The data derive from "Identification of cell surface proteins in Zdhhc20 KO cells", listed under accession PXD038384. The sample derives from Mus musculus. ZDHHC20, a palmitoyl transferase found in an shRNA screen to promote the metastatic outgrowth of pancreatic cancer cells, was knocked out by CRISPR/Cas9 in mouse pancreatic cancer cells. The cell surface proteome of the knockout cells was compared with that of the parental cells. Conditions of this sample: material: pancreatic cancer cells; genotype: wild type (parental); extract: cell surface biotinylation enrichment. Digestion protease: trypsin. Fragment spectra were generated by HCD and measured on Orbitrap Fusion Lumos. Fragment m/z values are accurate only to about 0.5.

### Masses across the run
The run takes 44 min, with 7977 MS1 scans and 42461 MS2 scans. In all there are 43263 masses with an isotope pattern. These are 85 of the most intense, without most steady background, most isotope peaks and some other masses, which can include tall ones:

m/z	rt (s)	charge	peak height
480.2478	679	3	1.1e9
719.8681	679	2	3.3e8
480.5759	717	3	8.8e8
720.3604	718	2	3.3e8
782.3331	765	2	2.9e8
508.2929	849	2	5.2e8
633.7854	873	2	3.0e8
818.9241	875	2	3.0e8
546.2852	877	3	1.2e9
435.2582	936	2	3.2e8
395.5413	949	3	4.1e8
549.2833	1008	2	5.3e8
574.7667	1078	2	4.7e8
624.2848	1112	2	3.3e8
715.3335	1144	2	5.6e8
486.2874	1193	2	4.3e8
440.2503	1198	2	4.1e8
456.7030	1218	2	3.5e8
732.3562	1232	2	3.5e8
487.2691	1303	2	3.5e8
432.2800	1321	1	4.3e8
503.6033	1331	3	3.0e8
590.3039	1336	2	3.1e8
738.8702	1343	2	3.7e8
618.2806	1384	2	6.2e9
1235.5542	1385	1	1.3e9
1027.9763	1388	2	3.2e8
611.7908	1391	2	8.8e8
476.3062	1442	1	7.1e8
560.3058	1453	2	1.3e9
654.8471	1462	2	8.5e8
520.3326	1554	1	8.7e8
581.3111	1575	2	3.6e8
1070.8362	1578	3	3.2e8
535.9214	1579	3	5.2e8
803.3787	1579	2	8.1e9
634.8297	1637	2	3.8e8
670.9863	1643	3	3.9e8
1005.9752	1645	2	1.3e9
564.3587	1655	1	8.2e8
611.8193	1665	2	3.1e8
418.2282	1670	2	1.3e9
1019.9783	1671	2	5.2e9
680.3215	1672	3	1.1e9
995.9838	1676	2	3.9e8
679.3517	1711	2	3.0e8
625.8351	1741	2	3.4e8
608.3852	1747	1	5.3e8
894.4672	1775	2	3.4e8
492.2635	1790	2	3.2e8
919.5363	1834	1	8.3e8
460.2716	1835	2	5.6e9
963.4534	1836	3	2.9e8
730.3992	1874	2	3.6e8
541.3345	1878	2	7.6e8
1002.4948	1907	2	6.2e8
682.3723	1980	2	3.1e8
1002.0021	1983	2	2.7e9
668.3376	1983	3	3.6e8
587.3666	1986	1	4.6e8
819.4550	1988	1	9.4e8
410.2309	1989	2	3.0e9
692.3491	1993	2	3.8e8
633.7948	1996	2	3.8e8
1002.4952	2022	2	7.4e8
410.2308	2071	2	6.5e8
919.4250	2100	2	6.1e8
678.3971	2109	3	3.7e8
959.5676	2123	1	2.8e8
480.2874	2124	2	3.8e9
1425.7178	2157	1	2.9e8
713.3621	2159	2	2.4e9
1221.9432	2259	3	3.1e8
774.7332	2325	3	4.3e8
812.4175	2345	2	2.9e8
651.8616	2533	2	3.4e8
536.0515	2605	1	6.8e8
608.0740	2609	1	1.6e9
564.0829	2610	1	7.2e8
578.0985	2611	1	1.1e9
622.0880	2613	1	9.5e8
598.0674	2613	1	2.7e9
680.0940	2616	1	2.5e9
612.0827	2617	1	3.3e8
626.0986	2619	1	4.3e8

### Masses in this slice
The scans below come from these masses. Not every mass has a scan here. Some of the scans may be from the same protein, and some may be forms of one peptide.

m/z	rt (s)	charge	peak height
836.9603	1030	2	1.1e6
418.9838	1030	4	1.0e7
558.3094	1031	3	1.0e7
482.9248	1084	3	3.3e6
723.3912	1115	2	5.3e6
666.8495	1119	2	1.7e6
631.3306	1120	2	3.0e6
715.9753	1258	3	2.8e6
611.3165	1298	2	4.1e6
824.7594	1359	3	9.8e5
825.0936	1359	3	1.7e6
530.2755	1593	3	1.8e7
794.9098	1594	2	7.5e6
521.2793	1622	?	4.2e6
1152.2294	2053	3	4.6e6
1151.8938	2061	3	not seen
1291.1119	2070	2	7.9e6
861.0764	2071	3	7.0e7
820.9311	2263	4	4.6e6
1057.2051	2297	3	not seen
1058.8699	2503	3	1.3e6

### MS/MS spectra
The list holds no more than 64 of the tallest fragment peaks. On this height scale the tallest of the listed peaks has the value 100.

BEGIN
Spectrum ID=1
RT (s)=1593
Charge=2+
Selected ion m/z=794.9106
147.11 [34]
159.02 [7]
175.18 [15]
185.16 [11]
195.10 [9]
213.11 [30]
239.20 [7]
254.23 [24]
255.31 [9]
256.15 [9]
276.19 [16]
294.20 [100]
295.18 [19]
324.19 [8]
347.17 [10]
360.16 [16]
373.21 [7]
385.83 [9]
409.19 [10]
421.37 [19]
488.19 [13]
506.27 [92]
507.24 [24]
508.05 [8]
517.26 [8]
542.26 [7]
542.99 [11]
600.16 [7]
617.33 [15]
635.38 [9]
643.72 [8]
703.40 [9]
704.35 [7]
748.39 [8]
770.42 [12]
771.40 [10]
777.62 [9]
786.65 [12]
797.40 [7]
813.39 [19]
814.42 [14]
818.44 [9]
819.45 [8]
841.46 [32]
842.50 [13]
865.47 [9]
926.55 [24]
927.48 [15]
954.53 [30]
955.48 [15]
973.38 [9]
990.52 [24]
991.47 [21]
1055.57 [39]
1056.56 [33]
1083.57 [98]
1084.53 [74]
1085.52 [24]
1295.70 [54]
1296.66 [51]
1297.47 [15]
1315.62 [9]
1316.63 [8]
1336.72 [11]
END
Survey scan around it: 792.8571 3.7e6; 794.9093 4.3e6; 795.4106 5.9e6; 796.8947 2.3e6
Candidate peptides:
- PRPAFSNALEPDFK | 99%
From: Dystroglycan 1 (Dag1, Q62165)
Assigned peaks:
y_1	147.11
b_2	254.23
y_2-H2O	276.19
y_2	294.20
b_7^2	385.83
y_3	409.19
b_8^2	421.37
y_4-H2O	488.19
y_4	506.27
y_4 iso1	507.24
b_10^2	542.26
y_5-H2O	617.33
y_5	635.38
y_6	748.39
b_7	770.42
y_7	819.45
b_8	841.46
b_8 iso1	842.50
a_9	926.55
b_9	954.53
b_9 iso1	955.48
b_10	1083.57
b_10 iso1	1084.53
b_12	1295.70
b_12 iso1	1296.66

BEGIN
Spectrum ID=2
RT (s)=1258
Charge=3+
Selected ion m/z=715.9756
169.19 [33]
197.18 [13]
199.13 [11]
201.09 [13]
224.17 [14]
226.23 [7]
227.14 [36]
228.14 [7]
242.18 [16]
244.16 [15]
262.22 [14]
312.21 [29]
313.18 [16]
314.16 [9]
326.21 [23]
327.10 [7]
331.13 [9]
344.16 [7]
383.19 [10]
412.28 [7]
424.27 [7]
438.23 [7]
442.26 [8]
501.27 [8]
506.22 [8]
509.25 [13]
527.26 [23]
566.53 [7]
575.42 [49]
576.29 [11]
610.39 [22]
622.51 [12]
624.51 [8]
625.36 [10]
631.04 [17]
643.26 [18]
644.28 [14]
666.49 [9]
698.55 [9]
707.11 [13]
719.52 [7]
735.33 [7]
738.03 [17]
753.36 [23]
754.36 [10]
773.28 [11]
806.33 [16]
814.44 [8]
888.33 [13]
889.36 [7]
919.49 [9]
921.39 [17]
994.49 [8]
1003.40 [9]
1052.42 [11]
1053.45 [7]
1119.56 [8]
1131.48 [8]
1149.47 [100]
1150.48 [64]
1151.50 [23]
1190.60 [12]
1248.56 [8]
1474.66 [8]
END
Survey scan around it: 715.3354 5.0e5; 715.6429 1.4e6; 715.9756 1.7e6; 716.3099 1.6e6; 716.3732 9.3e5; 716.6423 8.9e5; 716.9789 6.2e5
Candidate peptides:
- GSPVDAGSPEVPMDYHEDDK via the M+1 peak | 99%
From: Anoctamin-1 (Ano1, Q8BHY3)
Assigned peaks:
b_3-H2O	224.17
b_3	242.18
y_2-H2O	244.16
y_2	262.22
b_5-H2O	438.23
y_4	506.22
b_6-H2O	509.25
b_6	527.26
y_9^2	575.42
y_5	643.26
y_12^2	738.03
y_6	806.33
y_7	921.39
y_8	1052.42
y_8 iso1	1053.45
y_9-H2O	1131.48
y_9	1149.47
y_9 iso1	1150.48
y_10	1248.56
y_12	1474.66

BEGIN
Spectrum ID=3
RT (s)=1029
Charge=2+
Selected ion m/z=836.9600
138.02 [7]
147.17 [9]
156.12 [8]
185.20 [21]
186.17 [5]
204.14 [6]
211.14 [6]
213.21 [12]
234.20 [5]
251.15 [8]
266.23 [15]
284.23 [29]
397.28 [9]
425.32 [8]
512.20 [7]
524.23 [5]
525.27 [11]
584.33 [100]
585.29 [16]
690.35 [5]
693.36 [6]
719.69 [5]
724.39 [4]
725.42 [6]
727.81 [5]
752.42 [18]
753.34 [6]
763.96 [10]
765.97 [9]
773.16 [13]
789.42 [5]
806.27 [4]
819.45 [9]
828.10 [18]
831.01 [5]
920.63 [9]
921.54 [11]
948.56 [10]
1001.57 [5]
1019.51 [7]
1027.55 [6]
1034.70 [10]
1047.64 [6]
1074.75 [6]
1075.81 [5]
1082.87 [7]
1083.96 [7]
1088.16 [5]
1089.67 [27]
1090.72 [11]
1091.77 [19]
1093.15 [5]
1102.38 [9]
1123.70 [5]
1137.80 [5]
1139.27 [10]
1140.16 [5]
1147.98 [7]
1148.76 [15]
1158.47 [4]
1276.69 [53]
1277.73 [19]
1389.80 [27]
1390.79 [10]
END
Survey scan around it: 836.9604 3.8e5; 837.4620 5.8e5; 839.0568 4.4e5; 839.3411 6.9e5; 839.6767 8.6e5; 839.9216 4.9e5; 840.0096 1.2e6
Candidate peptides:
- ARLAGDPAPVVNDIHK | 99%
From: Dystroglycan 1 (Dag1, Q62165)
Assigned peaks:
y_1	147.17
b_2-NH3	211.14
y_2-H2O	266.23
y_2	284.23
y_3	397.28
y_4	512.20
b_6	584.33
b_6 iso1	585.29
a_8	724.39
y_6	725.42
b_8	752.42
b_8 iso1	753.34
b_15^2	763.96
precursor-H2O^2	828.10
y_8	921.54
b_10	948.56
b_11	1047.64
y_10	1089.67
y_10 iso1	1090.72
b_13	1276.69
b_13 iso1	1277.73
b_14	1389.80
b_14 iso1	1390.79

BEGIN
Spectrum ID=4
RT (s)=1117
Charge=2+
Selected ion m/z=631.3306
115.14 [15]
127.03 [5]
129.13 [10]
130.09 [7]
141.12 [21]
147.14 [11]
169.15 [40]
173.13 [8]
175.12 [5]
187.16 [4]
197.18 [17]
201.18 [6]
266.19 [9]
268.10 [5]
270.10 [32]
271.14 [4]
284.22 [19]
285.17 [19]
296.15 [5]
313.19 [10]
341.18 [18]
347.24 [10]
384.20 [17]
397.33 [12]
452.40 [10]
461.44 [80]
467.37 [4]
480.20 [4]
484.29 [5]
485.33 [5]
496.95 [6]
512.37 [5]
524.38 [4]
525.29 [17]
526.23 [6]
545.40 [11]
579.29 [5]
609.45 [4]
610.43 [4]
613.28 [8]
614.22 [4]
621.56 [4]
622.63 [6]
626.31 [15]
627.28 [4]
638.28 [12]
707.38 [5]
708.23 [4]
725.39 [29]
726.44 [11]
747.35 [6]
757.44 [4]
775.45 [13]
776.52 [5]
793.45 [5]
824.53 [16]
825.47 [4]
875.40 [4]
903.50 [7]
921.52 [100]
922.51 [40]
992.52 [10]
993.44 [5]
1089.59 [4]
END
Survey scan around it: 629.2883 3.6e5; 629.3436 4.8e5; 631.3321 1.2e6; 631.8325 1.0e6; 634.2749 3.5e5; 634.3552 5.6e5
Relative to scan 3, the neutral mass is about 411.26 Da lighter. Recurring here: scan 3's y_1, y_2, y_3, y_4, y_6, y_8 and y_10. Shifted by that mass: scan 3's b_6 to 173.13 (b_2 here), b_8 to 341.18 (b_4 here).
Candidate peptides:
- GDPAPVVNDIHK | 99%
From: Dystroglycan 1 (Dag1, Q62165)
Assigned peaks:
y_1-H2O	129.13
y_1	147.14
b_2	173.13
y_2-H2O	266.19
b_3	270.10
y_2	284.22
a_4	313.19
b_4	341.18
y_3	397.33
y_8-H2O^2	452.40
y_8^2	461.44
y_9^2	496.95
y_4	512.37
y_10^2	545.40
y_5	626.31
y_5 iso1	627.28
y_6-H2O	707.38
y_6	725.39
y_6 iso1	726.44
y_7	824.53
y_7 iso1	825.47
y_8-H2O	903.50
y_8	921.52
y_8 iso1	922.51
y_9	992.52
y_9 iso1	993.44
y_10	1089.59

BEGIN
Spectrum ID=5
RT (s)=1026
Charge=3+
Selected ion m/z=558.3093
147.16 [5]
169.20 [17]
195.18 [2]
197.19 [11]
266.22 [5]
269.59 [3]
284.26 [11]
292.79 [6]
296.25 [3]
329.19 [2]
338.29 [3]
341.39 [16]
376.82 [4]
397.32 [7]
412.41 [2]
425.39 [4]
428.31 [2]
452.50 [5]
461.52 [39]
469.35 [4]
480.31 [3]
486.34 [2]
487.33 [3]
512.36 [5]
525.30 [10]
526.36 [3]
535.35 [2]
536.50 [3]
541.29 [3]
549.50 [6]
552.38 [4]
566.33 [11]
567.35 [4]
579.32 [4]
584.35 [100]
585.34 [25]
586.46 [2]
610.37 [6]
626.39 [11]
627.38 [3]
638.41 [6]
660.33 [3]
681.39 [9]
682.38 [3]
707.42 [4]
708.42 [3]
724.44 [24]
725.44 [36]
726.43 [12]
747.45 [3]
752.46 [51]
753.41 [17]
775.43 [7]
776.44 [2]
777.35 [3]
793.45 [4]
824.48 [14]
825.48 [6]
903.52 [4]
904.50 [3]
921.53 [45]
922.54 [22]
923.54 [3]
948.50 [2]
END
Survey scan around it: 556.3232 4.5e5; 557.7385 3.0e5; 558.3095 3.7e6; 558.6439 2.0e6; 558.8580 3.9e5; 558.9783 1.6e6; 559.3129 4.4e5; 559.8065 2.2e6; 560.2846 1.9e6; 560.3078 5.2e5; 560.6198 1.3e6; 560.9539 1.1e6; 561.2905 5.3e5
Same neutral mass as scan 3, in a different charge state and at about the same time. Recurring here: scan 3's b_8, b_10, y_1, y_2, y_3, y_4, y_6 and y_8.
Candidate peptides:
- ARLAGDPAPVVNDIHK | 99%
From: Dystroglycan 1 (Dag1, Q62165)
Assigned peaks:
y_1	147.16
y_2-H2O	266.22
y_2	284.26
b_7^2 or b_3	341.39
b_8^2	376.82
y_3	397.32
b_4	412.41
b_9^2	425.39
y_8^2	461.52
b_5	469.35
y_4	512.36
b_6-H2O	566.33
b_6	584.35
b_6 iso1	585.34
y_5	626.39
y_5 iso1	627.38
b_7	681.39
b_7 iso1	682.38
y_6-H2O	707.42
a_8	724.44
y_6	725.44
y_6 iso1	726.43
b_8	752.46
b_8 iso1	753.41
y_7	824.48
y_7 iso1	825.48
y_8-H2O	903.52
y_8	921.53
y_8 iso1	922.54
b_10	948.50

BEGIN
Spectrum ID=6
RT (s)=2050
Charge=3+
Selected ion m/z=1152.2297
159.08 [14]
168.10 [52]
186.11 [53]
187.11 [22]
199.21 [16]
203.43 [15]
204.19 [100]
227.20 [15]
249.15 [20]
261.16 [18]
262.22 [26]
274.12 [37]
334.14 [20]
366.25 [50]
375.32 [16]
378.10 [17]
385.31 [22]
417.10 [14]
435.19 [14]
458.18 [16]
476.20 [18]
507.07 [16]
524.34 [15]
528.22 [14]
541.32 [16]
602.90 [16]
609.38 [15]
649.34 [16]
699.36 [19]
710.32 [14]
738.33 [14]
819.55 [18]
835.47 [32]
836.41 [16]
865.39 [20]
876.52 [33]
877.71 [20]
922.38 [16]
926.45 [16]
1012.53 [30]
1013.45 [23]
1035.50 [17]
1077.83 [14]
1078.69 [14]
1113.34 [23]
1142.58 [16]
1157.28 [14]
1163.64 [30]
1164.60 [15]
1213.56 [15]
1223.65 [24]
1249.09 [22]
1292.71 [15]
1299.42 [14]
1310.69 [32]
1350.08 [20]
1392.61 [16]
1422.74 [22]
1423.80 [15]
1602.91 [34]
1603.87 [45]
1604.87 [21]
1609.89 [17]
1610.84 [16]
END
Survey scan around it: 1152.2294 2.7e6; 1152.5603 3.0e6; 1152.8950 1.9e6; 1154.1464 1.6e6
Candidate peptides:
- APLPPPEYPNQSMPETTPLNQDTVGEYTPLR via the M+2 peak | 75%
- APLPPPEYPN(deam)QSMPETTPLNQDTVGEYTPLR via the M+1 peak | 5%
- none of these | 20%
From: Dystroglycan 1 (Dag1, Q62165), if the peptide is right
Assigned peaks (top candidate):
y_3	385.31
b_5	476.20
b_11^2	602.90
y_5	649.34
y_7	835.47
y_7 iso1	836.41
b_8	865.39
y_9	1035.50
y_12	1392.61
b_13	1422.74
b_13 iso1	1423.80
y_14	1602.91

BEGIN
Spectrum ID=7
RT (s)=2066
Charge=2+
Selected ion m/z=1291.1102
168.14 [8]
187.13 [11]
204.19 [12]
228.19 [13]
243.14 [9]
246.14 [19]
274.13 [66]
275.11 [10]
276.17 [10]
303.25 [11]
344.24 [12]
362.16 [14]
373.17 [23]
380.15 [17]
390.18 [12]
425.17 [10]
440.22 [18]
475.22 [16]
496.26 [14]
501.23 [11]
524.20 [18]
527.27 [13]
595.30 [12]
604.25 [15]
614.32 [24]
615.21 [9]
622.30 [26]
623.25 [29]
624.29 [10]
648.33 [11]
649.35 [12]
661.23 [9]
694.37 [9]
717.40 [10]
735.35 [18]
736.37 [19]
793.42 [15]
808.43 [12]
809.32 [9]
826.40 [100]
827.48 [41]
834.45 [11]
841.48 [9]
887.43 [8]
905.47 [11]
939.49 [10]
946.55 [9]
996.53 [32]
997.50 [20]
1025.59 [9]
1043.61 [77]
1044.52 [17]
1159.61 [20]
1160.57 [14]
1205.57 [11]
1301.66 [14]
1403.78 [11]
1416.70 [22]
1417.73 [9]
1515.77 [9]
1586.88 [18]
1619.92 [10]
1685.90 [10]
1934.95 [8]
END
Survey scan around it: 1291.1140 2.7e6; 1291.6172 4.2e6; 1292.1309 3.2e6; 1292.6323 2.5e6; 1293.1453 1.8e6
Candidate peptides:
- SWVQFNSNSQLMYGLPDSSHVGK | 98%
From: Dystroglycan 1 (Dag1, Q62165)
Assigned peaks:
y_2-NH3	187.13
y_2	204.19
a_2	246.14
b_2	274.13
y_3	303.25
b_3	373.17
y_4	440.22
b_4	501.23
y_5	527.27
y_6	614.32
y_6 iso1	615.21
b_5	648.33
y_8-H2O	808.43
y_8	826.40
y_8 iso1	827.48
y_9	939.49
b_8-NH3	946.55
y_10	996.53
y_10 iso1	997.50
y_11	1159.61
y_13	1403.78

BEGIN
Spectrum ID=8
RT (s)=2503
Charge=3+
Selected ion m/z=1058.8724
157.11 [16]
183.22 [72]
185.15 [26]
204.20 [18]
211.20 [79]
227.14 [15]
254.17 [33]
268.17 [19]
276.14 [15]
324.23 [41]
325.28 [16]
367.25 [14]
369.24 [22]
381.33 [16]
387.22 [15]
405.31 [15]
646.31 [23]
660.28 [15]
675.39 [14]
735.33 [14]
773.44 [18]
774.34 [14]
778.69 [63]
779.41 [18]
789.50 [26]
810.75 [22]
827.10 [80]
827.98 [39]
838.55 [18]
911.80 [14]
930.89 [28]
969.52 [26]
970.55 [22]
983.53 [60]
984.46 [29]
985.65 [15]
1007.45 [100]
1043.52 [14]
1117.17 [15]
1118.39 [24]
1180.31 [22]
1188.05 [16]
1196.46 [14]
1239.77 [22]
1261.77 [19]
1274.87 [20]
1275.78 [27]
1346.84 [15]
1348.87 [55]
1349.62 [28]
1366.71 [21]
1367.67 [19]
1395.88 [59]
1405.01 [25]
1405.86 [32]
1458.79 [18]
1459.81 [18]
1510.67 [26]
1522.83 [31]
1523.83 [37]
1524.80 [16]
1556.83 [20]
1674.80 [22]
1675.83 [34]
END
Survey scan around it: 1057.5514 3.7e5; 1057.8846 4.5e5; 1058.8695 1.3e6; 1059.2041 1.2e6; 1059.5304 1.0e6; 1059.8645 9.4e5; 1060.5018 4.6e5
Candidate peptides:
- GVPIIFADELDDSKPPPSSSMPLILQEEK and a sodium ion in place of a proton (+21.982 Da), position not fixed by the fragments | 40%
- none of these | 60%
From: Dystroglycan 1 (Dag1, Q62165), if the peptide is right
Assigned peaks:
b_2	157.11
b_3	254.17
y_2	276.14
b_4	367.25
y_3-H2O	387.22
y_3	405.31
y_5	646.31
y_14^2	778.69
b_15^2	810.75
y_15^2	827.10
y_8	969.52
y_20^2	1117.17
y_23^2 or y_11	1274.87
a_13	1366.71
y_25-H2O^2	1395.88
y_25^2	1405.01
y_13	1458.79
y_13 iso1	1459.81
b_14	1522.83
b_14 iso1	1523.83

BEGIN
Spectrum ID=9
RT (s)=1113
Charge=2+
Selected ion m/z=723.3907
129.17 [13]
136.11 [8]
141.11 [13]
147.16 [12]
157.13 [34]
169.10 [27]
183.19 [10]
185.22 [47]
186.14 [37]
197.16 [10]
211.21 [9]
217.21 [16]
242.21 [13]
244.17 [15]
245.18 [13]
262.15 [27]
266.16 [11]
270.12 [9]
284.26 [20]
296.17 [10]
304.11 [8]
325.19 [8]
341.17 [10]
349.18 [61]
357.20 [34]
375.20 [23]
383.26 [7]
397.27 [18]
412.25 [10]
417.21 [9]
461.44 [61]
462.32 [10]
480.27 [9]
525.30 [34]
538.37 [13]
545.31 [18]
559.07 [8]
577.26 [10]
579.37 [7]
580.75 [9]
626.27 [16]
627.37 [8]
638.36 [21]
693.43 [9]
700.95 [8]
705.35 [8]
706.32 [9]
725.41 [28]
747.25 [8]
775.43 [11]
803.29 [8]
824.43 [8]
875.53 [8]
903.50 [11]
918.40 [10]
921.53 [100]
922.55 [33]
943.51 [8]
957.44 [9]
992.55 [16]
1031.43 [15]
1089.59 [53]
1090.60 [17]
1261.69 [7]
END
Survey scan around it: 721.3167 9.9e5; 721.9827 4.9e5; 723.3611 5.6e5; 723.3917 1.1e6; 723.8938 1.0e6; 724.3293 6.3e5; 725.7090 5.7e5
Relative to scan 4, the neutral mass is about 184.12 Da heavier. The peaks in common include that scan's y_5, y_6, y_7, y_8, y_8^2, y_9, y_10 and y_10^2. Shifted by that mass: that scan's b_2 to 357.20 (b_4 here), b_4 to 525.30 (b_6 here).
Candidate peptides:
- LAGDPAPVVNDIHK | 99%
From: Dystroglycan 1 (Dag1, Q62165)
Assigned peaks:
y_1-H2O	129.17
y_1	147.16
a_2	157.13
b_2	185.22
b_3	242.21
y_2-H2O	266.16
y_2	284.26
b_4	357.20
y_3	397.27
y_8^2	461.44
b_6	525.30
y_10^2	545.31
y_5	626.27
y_5 iso1	627.37
a_8	693.43
y_6	725.41
y_7	824.43
y_8-H2O	903.50
y_8	921.53
y_8 iso1	922.55
y_9	992.55
y_10	1089.59
y_10 iso1	1090.60
y_12	1261.69

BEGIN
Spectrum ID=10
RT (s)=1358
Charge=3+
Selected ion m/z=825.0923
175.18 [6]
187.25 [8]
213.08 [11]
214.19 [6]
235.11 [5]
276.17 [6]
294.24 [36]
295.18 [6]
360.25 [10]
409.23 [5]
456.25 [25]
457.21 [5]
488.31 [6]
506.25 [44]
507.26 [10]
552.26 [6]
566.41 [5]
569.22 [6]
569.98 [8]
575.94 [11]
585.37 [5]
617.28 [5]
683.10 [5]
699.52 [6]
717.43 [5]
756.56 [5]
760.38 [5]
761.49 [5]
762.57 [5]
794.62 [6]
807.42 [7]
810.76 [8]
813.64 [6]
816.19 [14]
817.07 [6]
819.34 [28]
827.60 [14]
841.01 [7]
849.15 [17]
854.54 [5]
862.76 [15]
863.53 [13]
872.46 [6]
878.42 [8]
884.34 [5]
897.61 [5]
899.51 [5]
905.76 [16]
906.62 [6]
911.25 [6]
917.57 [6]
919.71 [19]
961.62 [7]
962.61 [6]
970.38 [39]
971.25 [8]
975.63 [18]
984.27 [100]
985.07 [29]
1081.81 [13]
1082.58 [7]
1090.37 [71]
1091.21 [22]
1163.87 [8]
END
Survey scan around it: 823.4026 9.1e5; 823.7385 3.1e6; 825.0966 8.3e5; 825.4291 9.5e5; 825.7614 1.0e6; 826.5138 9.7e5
Candidate peptides:
- RIADENGKPRPAFSNALEPDFK via the M+1 peak | 95%
From: Dystroglycan 1 (Dag1, Q62165)
Assigned peaks:
y_2-H2O	276.17
y_2	294.24
y_3	409.23
b_4	456.25
b_4 iso1	457.21
y_4-H2O	488.31
y_4	506.25
y_4 iso1	507.26
b_16^3	575.94
b_5	585.37
y_5-H2O	617.28
b_6	699.52
y_7	819.34
b_15^2	827.60
b_16^2	862.76
y_16-H2O^2	878.42
b_8	884.34
b_17^2	919.71
b_18^2	984.27
b_20^2	1090.37
b_21^2	1163.87

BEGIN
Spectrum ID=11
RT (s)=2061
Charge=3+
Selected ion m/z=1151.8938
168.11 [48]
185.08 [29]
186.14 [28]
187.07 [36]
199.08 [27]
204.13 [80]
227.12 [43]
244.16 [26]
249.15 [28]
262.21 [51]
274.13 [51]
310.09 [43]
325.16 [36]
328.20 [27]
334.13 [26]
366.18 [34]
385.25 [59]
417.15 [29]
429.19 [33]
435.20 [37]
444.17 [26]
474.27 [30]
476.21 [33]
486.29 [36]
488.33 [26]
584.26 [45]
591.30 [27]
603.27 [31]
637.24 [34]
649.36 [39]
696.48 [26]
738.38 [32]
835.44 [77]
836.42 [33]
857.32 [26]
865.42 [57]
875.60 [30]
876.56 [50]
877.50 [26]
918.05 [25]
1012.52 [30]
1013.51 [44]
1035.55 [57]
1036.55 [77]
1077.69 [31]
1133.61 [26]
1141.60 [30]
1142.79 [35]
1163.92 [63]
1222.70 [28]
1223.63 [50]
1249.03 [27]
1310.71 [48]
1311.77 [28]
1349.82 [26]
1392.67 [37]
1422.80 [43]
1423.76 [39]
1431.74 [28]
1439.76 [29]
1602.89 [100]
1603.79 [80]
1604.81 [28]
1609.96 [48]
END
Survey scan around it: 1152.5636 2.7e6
Candidate peptides:
- APLPPPEYPNQSMPETTPLNQDTVGEYTPLR via the M+1 peak | 60%
- APLPPPEYPN(deam)QSMPETTPLNQDTVGEYTPLR | 25%
- none of these | 15%
From: Dystroglycan 1 (Dag1, Q62165)
Assigned peaks (top candidate):
y_5^2	325.16
y_3	385.25
b_5	476.21
y_4	486.29
y_5	649.36
y_7	835.44
y_7 iso1	836.42
b_8	865.42
b_16^2	875.60
y_9	1035.55
y_10-NH3	1133.61
y_12	1392.67
b_13	1422.80
b_13 iso1	1423.76
y_25-H2O^2	1431.74
y_14	1602.89
y_14 iso1	1603.79

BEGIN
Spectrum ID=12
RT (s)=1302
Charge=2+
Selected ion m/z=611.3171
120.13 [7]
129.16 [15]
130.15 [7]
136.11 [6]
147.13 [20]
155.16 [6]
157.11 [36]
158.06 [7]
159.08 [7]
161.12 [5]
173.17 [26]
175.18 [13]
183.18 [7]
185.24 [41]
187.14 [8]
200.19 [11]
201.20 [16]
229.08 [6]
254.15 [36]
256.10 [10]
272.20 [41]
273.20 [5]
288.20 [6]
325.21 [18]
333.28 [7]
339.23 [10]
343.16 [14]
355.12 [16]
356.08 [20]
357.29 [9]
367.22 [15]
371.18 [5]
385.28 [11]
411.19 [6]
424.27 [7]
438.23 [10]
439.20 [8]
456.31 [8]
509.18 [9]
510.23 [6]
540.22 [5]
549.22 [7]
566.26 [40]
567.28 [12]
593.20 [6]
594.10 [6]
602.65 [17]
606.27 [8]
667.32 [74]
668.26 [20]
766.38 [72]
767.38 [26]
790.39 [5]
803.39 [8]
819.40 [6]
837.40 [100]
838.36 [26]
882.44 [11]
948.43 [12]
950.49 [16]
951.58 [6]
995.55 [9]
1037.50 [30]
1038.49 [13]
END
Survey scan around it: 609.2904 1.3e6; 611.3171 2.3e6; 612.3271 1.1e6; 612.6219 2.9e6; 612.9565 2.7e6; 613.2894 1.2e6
Candidate peptides:
- ALSIAVTGSGSCR | 99%
From: Dystroglycan 1 (Dag1, Q62165)
Assigned peaks:
a_2 or y_1-H2O	157.11
y_1	175.18
b_2	185.24
b_3-H2O	254.15
b_3	272.20
y_7-H2O^2	325.21
b_4-H2O	367.22
b_4	385.28
b_5-H2O	438.23
b_5	456.31
y_5	509.18
y_6-NH3	549.22
y_6	566.26
y_6 iso1	567.28
precursor-H2O^2	602.65
y_7	667.32
y_7 iso1	668.26
y_8	766.38
y_8 iso1	767.38
y_9-H2O	819.40
y_9	837.40
y_9 iso1	838.36
y_10	950.49
y_10 iso1	951.58
y_11	1037.50
y_11 iso1	1038.49

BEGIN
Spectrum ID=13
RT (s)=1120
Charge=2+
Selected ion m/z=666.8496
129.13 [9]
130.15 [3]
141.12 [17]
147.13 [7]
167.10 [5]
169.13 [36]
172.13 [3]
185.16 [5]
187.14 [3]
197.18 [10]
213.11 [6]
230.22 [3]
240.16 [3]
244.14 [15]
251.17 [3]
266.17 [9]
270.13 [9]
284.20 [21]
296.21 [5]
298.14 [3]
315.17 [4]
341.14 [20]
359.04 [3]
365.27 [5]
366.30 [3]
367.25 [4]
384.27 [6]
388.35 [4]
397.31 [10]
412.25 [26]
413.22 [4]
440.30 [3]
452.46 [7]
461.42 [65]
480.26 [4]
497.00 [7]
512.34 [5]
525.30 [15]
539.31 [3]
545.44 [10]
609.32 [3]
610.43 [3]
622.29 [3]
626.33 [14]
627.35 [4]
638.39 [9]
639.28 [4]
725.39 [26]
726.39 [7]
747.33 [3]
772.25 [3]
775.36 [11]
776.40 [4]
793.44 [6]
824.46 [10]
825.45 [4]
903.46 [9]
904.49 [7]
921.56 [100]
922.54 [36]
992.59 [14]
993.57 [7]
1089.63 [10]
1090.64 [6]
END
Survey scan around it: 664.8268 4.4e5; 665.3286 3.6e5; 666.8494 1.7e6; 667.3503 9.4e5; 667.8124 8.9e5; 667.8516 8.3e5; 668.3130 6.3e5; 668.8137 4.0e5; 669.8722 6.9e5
Relative to scan 4, this peptide measures about 71.04 Da heavier. The two peak together, so the shorter may have broken off the longer in the ion source. Recurring here: that scan's y_6, y_7, y_8, y_8^2, y_9, y_9^2, y_10 and y_10^2. Shifted by that mass: that scan's b_2 to 244.14 (b_3 here), b_3 to 341.14 (b_4 here), b_4 to 412.25 (b_5 here).
Candidate peptides:
- AGDPAPVVNDIHK | 99%
From: Dystroglycan 1 (Dag1, Q62165)
Assigned peaks:
b_2	129.13
y_1	147.13
b_3	244.14
y_2-H2O	266.17
y_2	284.20
b_4	341.14
a_5	384.27
y_3	397.31
b_5	412.25
b_5 iso1	413.22
y_8^2	461.42
y_9^2	497.00
y_4	512.34
y_10^2	545.44
y_5-NH3	609.32
y_5	626.33
y_5 iso1	627.35
y_6	725.39
y_6 iso1	726.39
a_9	793.44
y_7	824.46
y_7 iso1	825.45
y_8-H2O	903.46
y_8	921.56
y_8 iso1	922.54
y_9	992.59
y_9 iso1	993.57
y_10	1089.63
y_10 iso1	1090.64

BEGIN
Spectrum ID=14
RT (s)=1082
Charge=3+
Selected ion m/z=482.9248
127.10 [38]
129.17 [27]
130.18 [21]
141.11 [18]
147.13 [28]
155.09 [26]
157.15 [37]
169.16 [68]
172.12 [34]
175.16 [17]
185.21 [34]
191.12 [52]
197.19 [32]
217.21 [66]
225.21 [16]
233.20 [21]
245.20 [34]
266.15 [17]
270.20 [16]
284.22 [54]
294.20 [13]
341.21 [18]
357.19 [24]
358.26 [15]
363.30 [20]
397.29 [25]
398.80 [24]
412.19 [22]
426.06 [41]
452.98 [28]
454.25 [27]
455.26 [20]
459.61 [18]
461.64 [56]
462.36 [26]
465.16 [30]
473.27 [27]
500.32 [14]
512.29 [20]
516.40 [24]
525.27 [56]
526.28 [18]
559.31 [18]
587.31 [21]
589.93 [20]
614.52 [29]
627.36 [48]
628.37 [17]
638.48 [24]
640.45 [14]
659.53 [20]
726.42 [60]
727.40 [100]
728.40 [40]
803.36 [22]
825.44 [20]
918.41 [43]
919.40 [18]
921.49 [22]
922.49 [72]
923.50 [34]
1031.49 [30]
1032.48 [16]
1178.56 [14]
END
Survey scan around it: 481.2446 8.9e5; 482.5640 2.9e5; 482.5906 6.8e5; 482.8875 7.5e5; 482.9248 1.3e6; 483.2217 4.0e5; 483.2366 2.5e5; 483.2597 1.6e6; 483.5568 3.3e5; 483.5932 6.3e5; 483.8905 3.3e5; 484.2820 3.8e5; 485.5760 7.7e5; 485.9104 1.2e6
Relative to scan 9, this peptide measures about 0.99 Da heavier. The peaks in common include scan 9's b_2, b_4, b_6, y_1, y_2, y_3 and y_8^2.
Candidate peptides:
- LAGDPAPVVN(deam)DIHK | 99%
From: Dystroglycan 1 (Dag1, Q62165)
Assigned peaks:
y_1-H2O	129.17
y_1	147.13
a_2	157.15
b_2	185.21
y_2-H2O	266.15
y_2	284.22
b_4	357.19
y_3	397.29
y_8-H2O^2	452.98
b_5	454.25
y_8^2	461.64
y_4	512.29
b_6	525.27
b_6 iso1	526.28
y_5	627.36
y_5 iso1	628.37
y_6	726.42
y_7	825.44
y_8	922.49
y_8 iso1	923.50

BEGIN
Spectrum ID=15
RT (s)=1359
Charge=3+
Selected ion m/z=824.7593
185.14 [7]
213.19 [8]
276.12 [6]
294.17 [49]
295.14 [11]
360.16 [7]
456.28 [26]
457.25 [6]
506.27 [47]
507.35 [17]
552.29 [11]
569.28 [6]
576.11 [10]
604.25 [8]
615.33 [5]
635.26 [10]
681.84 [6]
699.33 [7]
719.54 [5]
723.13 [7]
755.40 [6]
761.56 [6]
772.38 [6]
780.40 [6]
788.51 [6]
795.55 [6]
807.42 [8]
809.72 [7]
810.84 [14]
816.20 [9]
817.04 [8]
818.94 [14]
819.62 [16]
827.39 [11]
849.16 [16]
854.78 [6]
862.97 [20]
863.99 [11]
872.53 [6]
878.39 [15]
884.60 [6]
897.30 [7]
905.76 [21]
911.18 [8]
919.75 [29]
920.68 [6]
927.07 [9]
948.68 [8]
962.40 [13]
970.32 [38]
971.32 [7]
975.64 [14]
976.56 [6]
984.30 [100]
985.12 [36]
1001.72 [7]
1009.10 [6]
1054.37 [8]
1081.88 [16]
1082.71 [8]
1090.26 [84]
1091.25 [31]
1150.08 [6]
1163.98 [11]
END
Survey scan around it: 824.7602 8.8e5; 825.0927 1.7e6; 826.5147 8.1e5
Compared with scan 1, this peptide measures about 883.45 Da heavier. The peaks in common include that scan's y_2, y_4 and y_5. Moved by the same mass, divided by the ion's charge: that scan's b_7^2 to 827.39 (b_15^2 here), b_8^2 to 862.97 (b_16^2 here), b_10^2 to 984.30 (b_18^2 here).
Candidate peptides:
- RIADENGKPRPAFSNALEPDFK | 90%
From: Dystroglycan 1 (Dag1, Q62165)
Assigned peaks:
y_2-H2O	276.12
y_2	294.17
b_4	456.28
b_4 iso1	457.25
y_4	506.27
y_4 iso1	507.35
b_15^3	552.29
b_10^2	569.28
y_5	635.26
b_6	699.33
b_15^2	827.39
b_16^2	862.97
b_8	884.60
b_17^2	919.75
b_18^2	984.30
y_18^2	1009.10
b_20^2	1090.26
b_21^2	1163.98

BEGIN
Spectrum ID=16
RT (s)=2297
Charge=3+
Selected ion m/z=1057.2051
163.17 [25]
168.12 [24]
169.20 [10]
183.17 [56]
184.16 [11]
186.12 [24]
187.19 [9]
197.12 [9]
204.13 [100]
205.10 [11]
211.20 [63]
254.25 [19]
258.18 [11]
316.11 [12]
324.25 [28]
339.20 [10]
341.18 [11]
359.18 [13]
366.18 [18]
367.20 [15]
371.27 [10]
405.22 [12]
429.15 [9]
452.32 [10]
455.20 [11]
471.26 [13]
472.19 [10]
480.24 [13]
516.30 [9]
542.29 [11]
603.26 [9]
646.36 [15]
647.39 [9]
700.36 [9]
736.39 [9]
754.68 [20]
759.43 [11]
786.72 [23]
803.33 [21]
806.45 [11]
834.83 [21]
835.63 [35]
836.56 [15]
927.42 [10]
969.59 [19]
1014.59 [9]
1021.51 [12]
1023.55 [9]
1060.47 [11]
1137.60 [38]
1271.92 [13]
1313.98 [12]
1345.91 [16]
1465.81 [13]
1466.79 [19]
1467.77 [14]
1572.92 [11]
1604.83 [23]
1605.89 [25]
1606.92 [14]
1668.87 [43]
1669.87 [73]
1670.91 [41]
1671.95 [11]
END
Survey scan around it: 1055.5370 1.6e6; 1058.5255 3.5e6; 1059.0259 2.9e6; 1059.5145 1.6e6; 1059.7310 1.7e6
Candidate peptides:
- GVPIIFADELDDSKPPPSSSM(ox)PLILQEEK via the M+1 peak | 85%
- none of these | 15%
From: Dystroglycan 1 (Dag1, Q62165)
Assigned peaks:
b_3	254.25
y_2-H2O	258.18
y_3	405.22
a_5	452.32
b_5	480.24
y_4-NH3	516.30
y_5	646.36
y_6	759.43
y_14^2	786.72
y_15^2	834.83
y_8	969.59
y_23^2	1271.92
y_15	1668.87

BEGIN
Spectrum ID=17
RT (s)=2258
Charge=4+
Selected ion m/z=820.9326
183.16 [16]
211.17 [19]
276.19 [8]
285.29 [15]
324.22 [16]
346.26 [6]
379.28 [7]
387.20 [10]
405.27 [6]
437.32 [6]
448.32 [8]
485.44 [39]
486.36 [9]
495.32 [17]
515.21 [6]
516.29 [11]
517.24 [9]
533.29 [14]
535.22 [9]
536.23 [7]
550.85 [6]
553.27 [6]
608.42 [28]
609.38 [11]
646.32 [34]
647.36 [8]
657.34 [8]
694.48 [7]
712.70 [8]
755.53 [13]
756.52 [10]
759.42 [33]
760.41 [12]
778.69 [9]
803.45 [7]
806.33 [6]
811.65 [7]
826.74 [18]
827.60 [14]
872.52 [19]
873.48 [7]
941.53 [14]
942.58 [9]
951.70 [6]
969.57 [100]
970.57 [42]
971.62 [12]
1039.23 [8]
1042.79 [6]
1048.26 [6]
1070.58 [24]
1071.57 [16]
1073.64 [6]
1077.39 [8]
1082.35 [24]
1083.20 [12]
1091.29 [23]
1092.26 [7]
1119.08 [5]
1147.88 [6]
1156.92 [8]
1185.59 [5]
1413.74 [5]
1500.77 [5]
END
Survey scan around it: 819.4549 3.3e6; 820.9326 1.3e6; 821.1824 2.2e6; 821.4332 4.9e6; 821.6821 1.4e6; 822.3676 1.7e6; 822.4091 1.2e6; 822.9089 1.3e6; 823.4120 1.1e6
Candidate peptides:
- KGVPIIFADELDDSKPPPSSSMPLILQEEK | 99%
From: Dystroglycan 1 (Dag1, Q62165)
Assigned peaks:
y_2	276.19
b_3	285.29
y_3-H2O	387.20
y_3	405.27
y_8^2	485.44
b_5	495.32
y_4-H2O	515.21
y_4-NH3	516.29
y_4	533.29
y_9^2	550.85
b_6	608.42
b_6 iso1	609.38
y_5	646.32
y_5 iso1	647.36
b_7	755.53
y_6	759.42
y_6 iso1	760.41
y_14^2	778.69
y_7	872.52
y_7 iso1	873.48
b_9	941.53
b_9 iso1	942.58
y_8	969.57
y_8 iso1	970.57
b_10	1070.58
b_10 iso1	1071.57
b_21^2	1091.29
b_13	1413.74
b_14	1500.77

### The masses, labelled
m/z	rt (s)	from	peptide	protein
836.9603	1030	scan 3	ARLAGDPAPVVNDIHK	Dag1
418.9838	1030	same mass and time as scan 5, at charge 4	ARLAGDPAPVVNDIHK	Dag1
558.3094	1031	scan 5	ARLAGDPAPVVNDIHK	Dag1
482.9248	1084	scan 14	LAGDPAPVVN(deam)DIHK	Dag1
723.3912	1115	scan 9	LAGDPAPVVNDIHK	Dag1
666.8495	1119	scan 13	AGDPAPVVNDIHK	Dag1
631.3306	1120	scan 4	GDPAPVVNDIHK	Dag1
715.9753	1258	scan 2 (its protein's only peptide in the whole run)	GSPVDAGSPEVPMDYHEDDK via the M+1 peak	Ano1 (rests on one peptide)
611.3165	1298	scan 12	ALSIAVTGSGSCR	Dag1
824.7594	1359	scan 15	RIADENGKPRPAFSNALEPDFK	Dag1
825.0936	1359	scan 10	RIADENGKPRPAFSNALEPDFK via the M+1 peak	Dag1
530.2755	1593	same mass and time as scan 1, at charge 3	PRPAFSNALEPDFK	Dag1
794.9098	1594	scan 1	PRPAFSNALEPDFK	Dag1
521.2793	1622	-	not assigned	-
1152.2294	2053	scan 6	APLPPPEYPNQSMPETTPLNQDTVGEYTPLR via the M+2 peak (uncertain)	Dag1, if the peptide is right
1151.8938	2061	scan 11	APLPPPEYPNQSMPETTPLNQDTVGEYTPLR via the M+1 peak (uncertain)	Dag1
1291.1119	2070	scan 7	SWVQFNSNSQLMYGLPDSSHVGK	Dag1
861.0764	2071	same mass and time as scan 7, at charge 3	SWVQFNSNSQLMYGLPDSSHVGK	Dag1
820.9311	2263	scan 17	KGVPIIFADELDDSKPPPSSSMPLILQEEK	Dag1
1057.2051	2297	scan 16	GVPIIFADELDDSKPPPSSSM(ox)PLILQEEK via the M+1 peak	Dag1
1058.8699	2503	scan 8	GVPIIFADELDDSKPPPSSSMPLILQEEK with a sodium ion in place of a proton (+21.982 Da); the site is not settled (only a guess)	Dag1, if the peptide is right

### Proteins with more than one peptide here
- Scans 1, 3, 4, 5, 7, 9, 10, 11, 12, 13, 14, 15, 16 and 17: 11 peptides of Dystroglycan 1 (Dag1, Q62165). These scans cover residues 548-570, 608-623, 678-712 and 792-852 of its 893 residues. Scans 6 and 8 may belong here too.